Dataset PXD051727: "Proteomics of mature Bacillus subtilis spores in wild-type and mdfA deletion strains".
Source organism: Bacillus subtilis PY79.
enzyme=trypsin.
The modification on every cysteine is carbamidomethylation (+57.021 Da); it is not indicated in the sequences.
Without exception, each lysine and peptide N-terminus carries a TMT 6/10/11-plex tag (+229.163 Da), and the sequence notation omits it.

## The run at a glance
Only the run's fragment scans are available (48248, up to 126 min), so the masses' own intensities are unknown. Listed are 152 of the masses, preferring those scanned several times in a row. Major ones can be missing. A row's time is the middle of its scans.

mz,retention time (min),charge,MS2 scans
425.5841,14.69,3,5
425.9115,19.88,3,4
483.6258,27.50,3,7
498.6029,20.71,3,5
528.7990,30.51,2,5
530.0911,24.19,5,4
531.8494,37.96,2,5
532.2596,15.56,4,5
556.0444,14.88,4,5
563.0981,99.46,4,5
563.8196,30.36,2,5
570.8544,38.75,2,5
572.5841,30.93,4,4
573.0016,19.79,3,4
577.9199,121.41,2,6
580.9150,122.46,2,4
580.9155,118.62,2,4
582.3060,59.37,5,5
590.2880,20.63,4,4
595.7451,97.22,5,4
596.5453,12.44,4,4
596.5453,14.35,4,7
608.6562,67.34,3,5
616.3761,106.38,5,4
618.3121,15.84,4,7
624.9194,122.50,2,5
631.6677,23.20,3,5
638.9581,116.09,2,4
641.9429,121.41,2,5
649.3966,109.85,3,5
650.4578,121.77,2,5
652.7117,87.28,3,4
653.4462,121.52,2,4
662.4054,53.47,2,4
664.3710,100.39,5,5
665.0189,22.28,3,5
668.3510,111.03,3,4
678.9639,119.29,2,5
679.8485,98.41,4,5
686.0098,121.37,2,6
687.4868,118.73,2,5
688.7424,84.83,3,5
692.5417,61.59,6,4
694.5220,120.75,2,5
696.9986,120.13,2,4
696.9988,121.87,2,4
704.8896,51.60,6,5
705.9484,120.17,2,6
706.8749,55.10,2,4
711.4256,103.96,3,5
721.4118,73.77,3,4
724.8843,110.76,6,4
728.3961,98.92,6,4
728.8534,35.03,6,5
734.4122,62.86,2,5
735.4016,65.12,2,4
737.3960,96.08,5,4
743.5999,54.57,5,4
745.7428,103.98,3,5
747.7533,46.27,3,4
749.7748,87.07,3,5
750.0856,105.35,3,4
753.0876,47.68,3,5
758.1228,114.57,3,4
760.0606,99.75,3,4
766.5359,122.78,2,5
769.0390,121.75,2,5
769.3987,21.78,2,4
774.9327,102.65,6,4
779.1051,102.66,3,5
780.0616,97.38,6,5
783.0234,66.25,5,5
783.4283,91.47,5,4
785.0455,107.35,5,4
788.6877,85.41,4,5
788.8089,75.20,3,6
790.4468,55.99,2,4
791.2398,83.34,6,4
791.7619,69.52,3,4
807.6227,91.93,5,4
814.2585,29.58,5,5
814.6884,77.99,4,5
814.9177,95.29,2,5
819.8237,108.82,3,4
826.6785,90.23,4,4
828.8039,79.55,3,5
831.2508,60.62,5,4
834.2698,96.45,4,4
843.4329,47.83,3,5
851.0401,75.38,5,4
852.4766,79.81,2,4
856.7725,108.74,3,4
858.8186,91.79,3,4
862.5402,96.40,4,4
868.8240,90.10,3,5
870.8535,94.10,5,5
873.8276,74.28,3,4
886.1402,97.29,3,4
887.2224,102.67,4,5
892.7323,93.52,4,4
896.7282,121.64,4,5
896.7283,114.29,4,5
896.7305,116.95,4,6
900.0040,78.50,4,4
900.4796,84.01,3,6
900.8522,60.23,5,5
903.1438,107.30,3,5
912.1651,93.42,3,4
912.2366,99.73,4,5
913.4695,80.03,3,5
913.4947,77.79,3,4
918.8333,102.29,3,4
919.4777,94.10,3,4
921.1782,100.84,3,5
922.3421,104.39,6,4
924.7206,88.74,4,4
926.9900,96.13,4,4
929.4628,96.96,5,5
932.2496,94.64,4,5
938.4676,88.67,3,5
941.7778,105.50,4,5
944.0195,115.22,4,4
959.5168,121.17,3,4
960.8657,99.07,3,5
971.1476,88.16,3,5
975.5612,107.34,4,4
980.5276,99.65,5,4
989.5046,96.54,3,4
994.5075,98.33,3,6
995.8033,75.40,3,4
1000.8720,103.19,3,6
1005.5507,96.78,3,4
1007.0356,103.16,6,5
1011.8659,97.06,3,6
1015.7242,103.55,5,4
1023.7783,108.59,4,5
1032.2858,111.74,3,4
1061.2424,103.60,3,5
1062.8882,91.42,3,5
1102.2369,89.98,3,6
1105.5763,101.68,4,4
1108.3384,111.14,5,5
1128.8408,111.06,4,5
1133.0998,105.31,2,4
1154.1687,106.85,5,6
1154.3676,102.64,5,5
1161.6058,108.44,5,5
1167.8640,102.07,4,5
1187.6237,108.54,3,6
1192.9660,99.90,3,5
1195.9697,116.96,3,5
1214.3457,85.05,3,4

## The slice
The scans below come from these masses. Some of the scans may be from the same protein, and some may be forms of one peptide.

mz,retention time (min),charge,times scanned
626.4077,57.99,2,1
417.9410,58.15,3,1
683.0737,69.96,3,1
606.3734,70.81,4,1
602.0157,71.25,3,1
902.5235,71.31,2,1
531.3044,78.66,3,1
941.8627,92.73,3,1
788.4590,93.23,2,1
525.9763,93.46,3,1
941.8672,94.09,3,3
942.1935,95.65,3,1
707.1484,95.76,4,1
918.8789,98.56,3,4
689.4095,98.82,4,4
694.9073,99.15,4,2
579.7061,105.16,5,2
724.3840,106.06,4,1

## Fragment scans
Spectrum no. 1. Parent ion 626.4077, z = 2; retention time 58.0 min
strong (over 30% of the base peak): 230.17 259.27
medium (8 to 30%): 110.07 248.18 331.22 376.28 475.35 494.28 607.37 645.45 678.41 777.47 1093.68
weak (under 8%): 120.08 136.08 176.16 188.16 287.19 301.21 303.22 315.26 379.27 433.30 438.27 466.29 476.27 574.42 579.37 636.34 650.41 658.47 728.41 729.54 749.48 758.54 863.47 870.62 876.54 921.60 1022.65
Assigned peaks: 136.08 immonium Y, 230.17 whole tag, 303.22 a1, 331.22 b1, 376.28 y1, 466.29 a2, 475.35 y2, 476.27 b2-H2O, 494.28 b2, 574.42 y3, 579.37 a3, 607.37 b3, 645.45 y4, 650.41 a4, 678.41 b4, 749.48 a5, 758.54 y5, 777.47 b5, 876.54 b6, 921.60 y6
Candidate sequences: {"TYLAVVK": "99%"}

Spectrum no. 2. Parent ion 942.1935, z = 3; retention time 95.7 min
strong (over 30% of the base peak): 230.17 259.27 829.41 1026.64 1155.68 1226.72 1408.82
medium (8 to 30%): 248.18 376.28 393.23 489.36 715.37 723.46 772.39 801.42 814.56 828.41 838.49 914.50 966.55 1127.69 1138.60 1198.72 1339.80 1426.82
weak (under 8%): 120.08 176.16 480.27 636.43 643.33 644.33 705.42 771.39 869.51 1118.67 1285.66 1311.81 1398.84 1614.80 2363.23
Assigned peaks: 120.08 immonium F, 230.17 whole tag, 376.28 y1, 489.36 y2, 636.43 y3, 643.33 y9++, 723.46 y4, 814.56 b3, 838.49 y5, 966.55 y6, 1026.64 b5, 1127.69 a6, 1138.60 y8, 1155.68 b6, 1198.72 a7, 1226.72 b7, 1285.66 y9, 1311.81 a8, 1339.80 b8, 1408.82 b9-H2O
Candidate sequences: {"LKNPDEALSLFGN[+0.9840]QDSFLK": "95%"}

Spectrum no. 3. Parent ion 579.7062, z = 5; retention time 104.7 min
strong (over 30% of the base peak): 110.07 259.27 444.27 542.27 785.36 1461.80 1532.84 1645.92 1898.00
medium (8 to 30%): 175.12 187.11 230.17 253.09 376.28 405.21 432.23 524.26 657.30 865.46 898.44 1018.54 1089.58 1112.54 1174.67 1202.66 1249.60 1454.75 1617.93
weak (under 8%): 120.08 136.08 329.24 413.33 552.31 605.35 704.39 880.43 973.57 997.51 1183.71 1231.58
Assigned peaks: 110.07 immonium H, 136.08 immonium Y, 175.12 y1, 230.17 whole tag, 253.09 int. HD, 329.24 b1, 405.21 y3, 444.27 b2, 524.26 y4-H2O, 542.27 y4, 657.30 y5, 704.39 b4, 785.36 y7, 880.43 y8-H2O, 898.44 y8, 973.57 b6, 997.51 y9, 1112.54 y10, 1183.71 b8, 1231.58 y11-H2O, 1249.60 y11, 1461.80 b10, 1532.84 b11, 1617.93 a12, 1645.92 b12, 1898.00 b14
Candidate sequences: {"VDPYLRPLYDALHDVLGADHTER": "99%"}

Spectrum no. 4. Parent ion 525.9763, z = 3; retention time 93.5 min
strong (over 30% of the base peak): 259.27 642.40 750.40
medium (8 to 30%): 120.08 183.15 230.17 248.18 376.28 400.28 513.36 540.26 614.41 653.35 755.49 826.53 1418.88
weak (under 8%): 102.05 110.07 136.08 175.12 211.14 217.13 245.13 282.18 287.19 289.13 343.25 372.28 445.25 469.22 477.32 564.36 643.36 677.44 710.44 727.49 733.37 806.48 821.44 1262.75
Assigned peaks: 102.05 immonium E, 136.08 immonium Y, 175.12 y1, 183.15 int. PL-CO, 211.14 int. PL, 230.17 whole tag, 282.18 int. IAP, 287.19 b1, 289.13 y2-NH3, 372.28 a2, 400.28 b2, 445.25 int. PLAY, 469.22 y3, 513.36 b3, 540.26 y4, 614.41 a4, 642.40 b4, 653.35 y5, 727.49 a5, 733.37 y6-NH3, 750.40 y6, 755.49 b5, 821.44 y7, 826.53 b6
Candidate sequences: {"GIIEIAPLAYMR": "99%"}

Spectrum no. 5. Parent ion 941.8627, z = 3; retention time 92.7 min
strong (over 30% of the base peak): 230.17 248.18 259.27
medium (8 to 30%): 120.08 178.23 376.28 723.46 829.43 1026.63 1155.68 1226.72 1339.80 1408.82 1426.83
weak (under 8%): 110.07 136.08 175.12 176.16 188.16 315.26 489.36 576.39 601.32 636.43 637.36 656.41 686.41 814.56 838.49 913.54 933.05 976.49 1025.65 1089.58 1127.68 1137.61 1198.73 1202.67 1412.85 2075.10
Compared with scan 2, the neutral mass is about 0.99 Da lighter. Shared peaks include scan 2's b6, b7, b8, y1, y2, y3, y4 and y5. Shifted by that mass: scan 2's y8 to 1137.61.
Assigned peaks: 120.08 immonium F, 230.17 whole tag, 315.26 a1, 376.28 y1, 489.36 y2, 636.43 y3, 723.46 y4, 814.56 b3, 838.49 y5, 1026.63 b5, 1127.68 a6, 1137.61 y8, 1155.68 b6, 1198.73 a7, 1226.72 b7, 1339.80 b8, 1408.82 b9-H2O, 1426.83 b9
Candidate sequences: {"LKNPDEALSLFGNQDSFLK": "99%"}

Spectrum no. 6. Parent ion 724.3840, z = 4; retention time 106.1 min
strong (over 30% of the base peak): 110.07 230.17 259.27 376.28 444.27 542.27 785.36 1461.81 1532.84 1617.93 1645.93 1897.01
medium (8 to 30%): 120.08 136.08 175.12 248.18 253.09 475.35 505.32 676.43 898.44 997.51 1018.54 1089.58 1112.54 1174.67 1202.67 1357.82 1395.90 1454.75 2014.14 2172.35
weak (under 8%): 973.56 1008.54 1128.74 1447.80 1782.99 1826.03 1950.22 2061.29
Same neutral mass as scan 3, in a different charge state. Shared peaks include that scan's b11, b12, y1, y4, y7, y8, y9 and y10.
Assigned peaks: 110.07 immonium H, 136.08 immonium Y, 175.12 y1, 230.17 whole tag, 253.09 int. HD, 444.27 b2, 542.27 y4, 785.36 y7, 898.44 y8, 997.51 y9, 1112.54 y10, 1461.81 b10, 1532.84 b11, 1617.93 a12, 1645.93 b12, 1782.99 b13
Candidate sequences: {"VDPYLRPLYDALHDVLGADHTER": "99%"}

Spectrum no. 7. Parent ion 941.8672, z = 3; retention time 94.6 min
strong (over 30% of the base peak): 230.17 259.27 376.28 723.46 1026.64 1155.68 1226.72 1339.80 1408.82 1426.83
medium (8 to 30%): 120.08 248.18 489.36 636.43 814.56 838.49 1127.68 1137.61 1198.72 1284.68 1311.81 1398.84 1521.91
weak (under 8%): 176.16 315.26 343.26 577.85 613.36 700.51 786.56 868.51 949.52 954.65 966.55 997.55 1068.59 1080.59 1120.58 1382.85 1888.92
The same precursor as scan 5, but 2 min later. The peaks in common include that scan's b8, b9, y1, y2, y3, y4, y5 and y8.
Assigned peaks: 120.08 immonium F, 230.17 whole tag, 315.26 a1, 343.26 b1, 376.28 y1, 489.36 y2, 636.43 y3, 700.51 b2, 723.46 y4, 786.56 a3, 814.56 b3, 838.49 y5, 949.52 y6-NH3, 966.55 y6, 1026.64 b5, 1080.59 y7, 1120.58 y8-NH3, 1127.68 a6, 1137.61 y8, 1155.68 b6, 1198.72 a7, 1226.72 b7, 1284.68 y9, 1311.81 a8, 1339.80 b8, 1398.84 a9, 1408.82 b9-H2O, 1426.83 b9, 1521.91 b10-H2O
Candidate sequences: {"LKNPDEALSLFGNQDSFLK": "99%"}

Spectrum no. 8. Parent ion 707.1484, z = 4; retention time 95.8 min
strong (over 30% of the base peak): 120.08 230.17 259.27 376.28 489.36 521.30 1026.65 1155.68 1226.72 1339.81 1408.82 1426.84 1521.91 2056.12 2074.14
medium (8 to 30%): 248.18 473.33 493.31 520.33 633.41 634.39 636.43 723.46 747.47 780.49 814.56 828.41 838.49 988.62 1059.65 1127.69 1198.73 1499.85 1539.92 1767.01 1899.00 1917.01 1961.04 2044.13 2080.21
Assigned peaks: 120.08 immonium F, 230.17 whole tag, 376.28 y1, 489.36 y2, 636.43 y3, 723.46 y4, 814.56 b3, 838.49 y5, 1026.65 b5, 1127.69 a6, 1155.68 b6, 1198.73 a7, 1226.72 b7, 1339.81 b8, 1408.82 b9-H2O, 1426.84 b9, 1521.91 b10-H2O, 1539.92 b10
Candidate sequences: {"LKNPDEALSLFGN[+0.9840]QDSFLK as its M+1 isotope": "70%", "LKNPDEALSLFGNQ[+0.9840]DSFLK as its M+1 isotope": "20%"}

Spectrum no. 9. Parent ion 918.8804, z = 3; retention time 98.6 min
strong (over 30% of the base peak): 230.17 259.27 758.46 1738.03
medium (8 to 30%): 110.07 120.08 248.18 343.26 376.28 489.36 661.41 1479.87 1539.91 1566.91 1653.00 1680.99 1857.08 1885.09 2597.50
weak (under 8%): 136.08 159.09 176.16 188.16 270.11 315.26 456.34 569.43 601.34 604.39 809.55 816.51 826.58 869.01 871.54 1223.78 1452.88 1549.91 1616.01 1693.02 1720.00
Assigned peaks: 120.08 immonium F, 230.17 whole tag, 270.11 int. PGD, 315.26 a1, 343.26 b1, 376.28 y1, 456.34 b2, 489.36 y2, 569.43 b3, 604.39 y3, 661.41 y4, 758.46 y5, 809.55 b5-NH3, 826.58 b5, 869.01 b15++, 871.54 y6, 1479.87 b12, 1566.91 b13, 1720.00 b15-NH3
Candidate sequences: {"IILTRPAVEAGESLGFLPGDLK": "99%"}

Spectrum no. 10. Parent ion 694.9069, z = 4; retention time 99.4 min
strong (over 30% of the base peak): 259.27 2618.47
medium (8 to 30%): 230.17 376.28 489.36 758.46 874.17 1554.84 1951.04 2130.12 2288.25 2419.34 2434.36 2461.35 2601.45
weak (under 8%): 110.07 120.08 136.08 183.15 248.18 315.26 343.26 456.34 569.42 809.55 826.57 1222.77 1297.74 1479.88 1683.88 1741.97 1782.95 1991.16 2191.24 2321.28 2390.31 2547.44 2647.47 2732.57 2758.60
Assigned peaks: 120.08 immonium F, 230.17 whole tag, 315.26 a1, 343.26 b1, 376.28 y1, 456.34 b2, 489.36 y2, 569.42 b3, 809.55 b5-NH3, 826.57 b5, 1222.77 b9, 1297.74 y10, 1479.88 b12, 1554.84 y13, 1683.88 y14, 1782.95 y15, 1951.04 y17, 2288.25 b20, 2321.28 y20, 2434.36 y21
Candidate sequences: {"IILTRPAVEAGESLGFLPGDLK plus a sodium ion in place of a proton (+21.982 Da), site not determined": "40%"}

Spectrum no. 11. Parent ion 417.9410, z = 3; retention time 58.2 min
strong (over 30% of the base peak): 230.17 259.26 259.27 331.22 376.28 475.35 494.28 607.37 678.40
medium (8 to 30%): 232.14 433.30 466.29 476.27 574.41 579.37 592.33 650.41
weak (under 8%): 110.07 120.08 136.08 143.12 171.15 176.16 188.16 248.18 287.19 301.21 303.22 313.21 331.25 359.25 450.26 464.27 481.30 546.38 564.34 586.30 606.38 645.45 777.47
The same neutral mass as scan 1, in a different charge state and at about the same time. Recurring here: that scan's b2, b3, b4, b5, y1, y2, y3 and y4.
Assigned peaks: 136.08 immonium Y, 230.17 whole tag, 303.22 a1, 331.22 b1, 359.25 y1-NH3, 376.28 y1, 466.29 a2, 475.35 y2, 476.27 b2-H2O, 494.28 b2, 574.41 y3, 579.37 a3, 607.37 b3, 645.45 y4, 650.41 a4, 678.40 b4, 777.47 b5
Candidate sequences: {"TYLAVVK": "99%"}

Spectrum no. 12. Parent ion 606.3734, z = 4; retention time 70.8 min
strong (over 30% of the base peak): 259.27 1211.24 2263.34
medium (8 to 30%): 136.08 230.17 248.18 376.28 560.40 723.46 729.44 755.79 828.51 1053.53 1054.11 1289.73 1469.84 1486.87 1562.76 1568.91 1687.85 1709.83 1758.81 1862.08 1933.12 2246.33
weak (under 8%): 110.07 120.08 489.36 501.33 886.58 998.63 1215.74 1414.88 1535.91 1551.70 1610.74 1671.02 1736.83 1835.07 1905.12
Assigned peaks: 136.08 immonium Y, 230.17 whole tag, 376.28 y1, 489.36 y2, 560.40 y3, 723.46 y4, 886.58 b4, 1211.24 precursor++, 1215.74 b7, 1469.84 b9-NH3, 1486.87 b9, 1535.91 y11, 1568.91 b10-NH3, 1862.08 b12, 1905.12 a13, 1933.12 b13
Candidate sequences: {"KGIEISERDVIYAIK as its M+1 isotope": "99%"}

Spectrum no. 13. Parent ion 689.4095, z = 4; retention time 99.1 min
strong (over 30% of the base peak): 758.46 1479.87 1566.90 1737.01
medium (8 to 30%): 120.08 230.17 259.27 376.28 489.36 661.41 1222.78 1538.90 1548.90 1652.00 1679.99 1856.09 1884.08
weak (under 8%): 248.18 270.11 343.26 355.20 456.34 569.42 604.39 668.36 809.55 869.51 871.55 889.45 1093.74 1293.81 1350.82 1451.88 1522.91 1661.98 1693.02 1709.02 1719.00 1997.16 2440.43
Same neutral mass as scan 9, in a different charge state and at about the same time. Shared peaks include that scan's b12, b13, y1, y2, y3, y4, y5 and y6.
Assigned peaks: 120.08 immonium F, 230.17 whole tag, 270.11 int. PGD, 343.26 b1, 376.28 y1, 456.34 b2, 489.36 y2, 569.42 b3, 604.39 y3, 661.41 y4, 758.46 y5, 809.55 b5-NH3, 871.55 y6, 1093.74 b8, 1222.78 b9, 1293.81 b10, 1451.88 a12, 1479.87 b12, 1548.90 b13-H2O, 1566.90 b13, 1652.00 a14, 1661.98 b14-H2O, 1679.99 b14, 1709.02 a15, 1719.00 b15-H2O, 1737.01 b15, 1856.09 a16, 1884.08 b16, 1997.16 b17
Candidate sequences: {"IILTRPAVEAGESLGFLPGDLK": "99%"}

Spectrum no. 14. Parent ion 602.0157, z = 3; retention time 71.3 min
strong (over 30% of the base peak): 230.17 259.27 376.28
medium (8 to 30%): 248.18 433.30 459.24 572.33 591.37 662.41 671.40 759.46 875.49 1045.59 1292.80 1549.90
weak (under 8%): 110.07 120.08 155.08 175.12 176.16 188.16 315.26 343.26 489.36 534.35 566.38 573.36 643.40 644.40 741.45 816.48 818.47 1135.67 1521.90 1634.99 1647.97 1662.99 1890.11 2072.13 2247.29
Assigned peaks: 120.08 immonium F, 155.08 int. GP, 230.17 whole tag, 376.28 y1, 433.30 y2, 459.24 b2, 534.35 y3, 572.33 b3, 591.37 y4, 643.40 a4, 644.40 y5-H2O, 662.41 y5, 671.40 b4, 741.45 y6-H2O, 759.46 y6, 816.48 y7, 818.47 b5, 875.49 b6, 1045.59 b8
Candidate sequences: {"NDLVFGIGPAGTGK": "99%"}

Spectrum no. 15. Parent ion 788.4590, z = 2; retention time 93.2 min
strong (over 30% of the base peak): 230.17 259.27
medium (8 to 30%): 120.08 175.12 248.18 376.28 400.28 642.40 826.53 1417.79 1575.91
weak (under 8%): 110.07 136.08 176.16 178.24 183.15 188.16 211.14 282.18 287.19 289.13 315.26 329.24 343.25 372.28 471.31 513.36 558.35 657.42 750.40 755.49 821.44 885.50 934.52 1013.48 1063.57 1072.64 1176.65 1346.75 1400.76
The same neutral mass as scan 4, at another charge and at about the same time. Recurring here: that scan's b2, b3, b4, b5, b6, y1, y6 and y7.
Assigned peaks: 136.08 immonium Y, 175.12 y1, 230.17 whole tag, 282.18 int. IAP, 287.19 b1, 289.13 y2-NH3, 372.28 a2, 400.28 b2, 513.36 b3, 642.40 b4, 750.40 y6, 755.49 b5, 821.44 y7, 826.53 b6, 934.52 y8, 1063.57 y9, 1176.65 y10, 1575.91 precursor
Candidate sequences: {"GIIEIAPLAYMR": "99%"}

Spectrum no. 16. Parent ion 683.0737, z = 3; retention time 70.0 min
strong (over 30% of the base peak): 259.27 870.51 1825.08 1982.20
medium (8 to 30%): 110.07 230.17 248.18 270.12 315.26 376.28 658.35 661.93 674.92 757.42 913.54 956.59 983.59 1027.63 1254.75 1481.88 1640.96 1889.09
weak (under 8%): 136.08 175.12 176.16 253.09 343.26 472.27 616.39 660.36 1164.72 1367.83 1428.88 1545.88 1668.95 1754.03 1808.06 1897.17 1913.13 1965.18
Assigned peaks: 175.12 y1, 230.17 whole tag, 315.26 a1, 343.26 b1, 616.39 y5, 956.59 y8, 1027.63 b5-CH4SO, 1254.75 b7-CH4SO, 1367.83 b8-CH4SO, 1428.88 y10, 1481.88 b9-CH4SO, 1545.88 b9, 1640.96 b10-H2O, 1754.03 b11-H2O
Candidate sequences: {"LM[+15.9949]EKDLNLNIITR": "90%"}

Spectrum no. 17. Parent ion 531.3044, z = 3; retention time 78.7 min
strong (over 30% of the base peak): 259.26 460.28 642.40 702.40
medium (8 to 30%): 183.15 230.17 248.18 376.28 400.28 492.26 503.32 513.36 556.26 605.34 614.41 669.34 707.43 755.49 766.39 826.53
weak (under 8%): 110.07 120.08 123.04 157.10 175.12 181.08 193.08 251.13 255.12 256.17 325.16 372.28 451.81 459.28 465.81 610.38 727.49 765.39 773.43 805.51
Compared with scan 4, this peptide measures about 15.98 Da heavier. Shared peaks include that scan's b2, b3, b4, b5, b6 and y1. Shifted by that mass: scan 4's y4 to 556.26, y5 to 669.34, y6 to 766.39.
Assigned peaks: 175.12 y1, 230.17 whole tag, 372.28 a2, 400.28 b2, 492.26 y4-CH4SO, 513.36 b3, 556.26 y4, 605.34 y5-CH4SO, 614.41 a4, 642.40 b4, 669.34 y5, 702.40 y6-CH4SO, 727.49 a5, 755.49 b5, 766.39 y6, 773.43 y7-CH4SO, 826.53 b6
Candidate sequences: {"GIIEIAPLAYM[+15.9949]R": "90%"}

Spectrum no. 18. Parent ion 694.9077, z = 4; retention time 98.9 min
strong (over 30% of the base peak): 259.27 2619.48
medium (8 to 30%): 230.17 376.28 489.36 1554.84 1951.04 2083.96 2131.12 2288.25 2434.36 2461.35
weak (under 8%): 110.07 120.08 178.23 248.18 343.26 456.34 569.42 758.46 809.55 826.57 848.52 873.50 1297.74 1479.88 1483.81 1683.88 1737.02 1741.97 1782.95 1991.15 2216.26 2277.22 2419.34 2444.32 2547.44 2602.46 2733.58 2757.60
Compared with scan 9, this peptide measures about 21.98 Da heavier. Shared peaks include scan 9's b1, b2, b3, b5, b12, y1 and y2.
Assigned peaks: 120.08 immonium F, 230.17 whole tag, 343.26 b1, 376.28 y1, 456.34 b2, 489.36 y2, 569.42 b3, 809.55 b5-NH3, 826.57 b5, 1297.74 y10, 1479.88 b12, 1483.81 y12, 1554.84 y13, 1683.88 y14, 1737.02 b15, 1782.95 y15, 1951.04 y17, 2288.25 b20, 2434.36 y21
Candidate sequences: {"IILTRPAVEAGESLGFLPGDLK + a sodium ion in place of a proton (+21.982 Da) (site open)": "90%"}

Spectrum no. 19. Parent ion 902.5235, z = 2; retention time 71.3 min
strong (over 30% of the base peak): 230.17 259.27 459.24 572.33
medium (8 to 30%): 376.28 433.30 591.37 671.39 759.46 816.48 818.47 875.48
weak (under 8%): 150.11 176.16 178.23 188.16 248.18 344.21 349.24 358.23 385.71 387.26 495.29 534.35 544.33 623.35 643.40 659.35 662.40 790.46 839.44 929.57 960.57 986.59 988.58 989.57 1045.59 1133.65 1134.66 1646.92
The same neutral mass as scan 14, in a different charge state and at about the same time. Shared peaks include scan 14's b8, y1, y2, y3, y4, y5, y6 and y7.
Assigned peaks: 230.17 whole tag, 344.21 b1, 376.28 y1, 433.30 y2, 459.24 b2, 534.35 y3, 544.33 a3, 572.33 b3, 591.37 y4, 643.40 a4, 662.40 y5, 671.39 b4, 759.46 y6, 790.46 a5, 816.48 y7, 818.47 b5, 875.48 b6, 929.57 y8, 960.57 a7, 986.59 y9, 988.58 b7, 1045.59 b8, 1133.65 y10
Candidate sequences: {"NDLVFGIGPAGTGK": "99%"}

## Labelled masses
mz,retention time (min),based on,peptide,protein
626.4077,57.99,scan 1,TYLAVVK,phoH
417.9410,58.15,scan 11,TYLAVVK,phoH
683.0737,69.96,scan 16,LM[+15.9949]EKDLNLNIITR,phoH
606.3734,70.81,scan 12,KGIEISERDVIYAIK as its M+1 isotope,phoH
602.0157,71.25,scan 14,NDLVFGIGPAGTGK,phoH
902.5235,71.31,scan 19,NDLVFGIGPAGTGK,phoH
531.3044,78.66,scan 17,GIIEIAPLAYM[+15.9949]R,phoH
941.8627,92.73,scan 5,LKNPDEALSLFGNQDSFLK,phoH
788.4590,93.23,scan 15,GIIEIAPLAYMR,phoH
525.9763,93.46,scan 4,GIIEIAPLAYMR,phoH
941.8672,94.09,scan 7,LKNPDEALSLFGNQDSFLK,phoH
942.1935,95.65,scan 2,LKNPDEALSLFGN[+0.9840]QDSFLK,phoH
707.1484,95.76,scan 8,LKNPDEALSLFGN[+0.9840]QDSFLK as its M+1 isotope (uncertain),phoH
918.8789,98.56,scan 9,IILTRPAVEAGESLGFLPGDLK,phoH
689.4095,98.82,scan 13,IILTRPAVEAGESLGFLPGDLK,phoH
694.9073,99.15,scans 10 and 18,"IILTRPAVEAGESLGFLPGDLK, carrying a sodium ion in place of a proton (+21.982 Da) at an undetermined site",phoH
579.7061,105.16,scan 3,VDPYLRPLYDALHDVLGADHTER,phoH
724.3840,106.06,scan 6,VDPYLRPLYDALHDVLGADHTER,phoH

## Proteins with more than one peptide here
- Scans 1, 2, 3, 4, 5, 6, 7, 8, 9, 11, 12, 13, 14, 15, 16, 17, 18 and 19: 8 peptides of PhoH-like protein (phoH, P46343). These scans cover residues 12-43, 72-86, 130-150, 163-184, 187-209 and 214-225 of its 319 residues. Scan 10 may belong here too.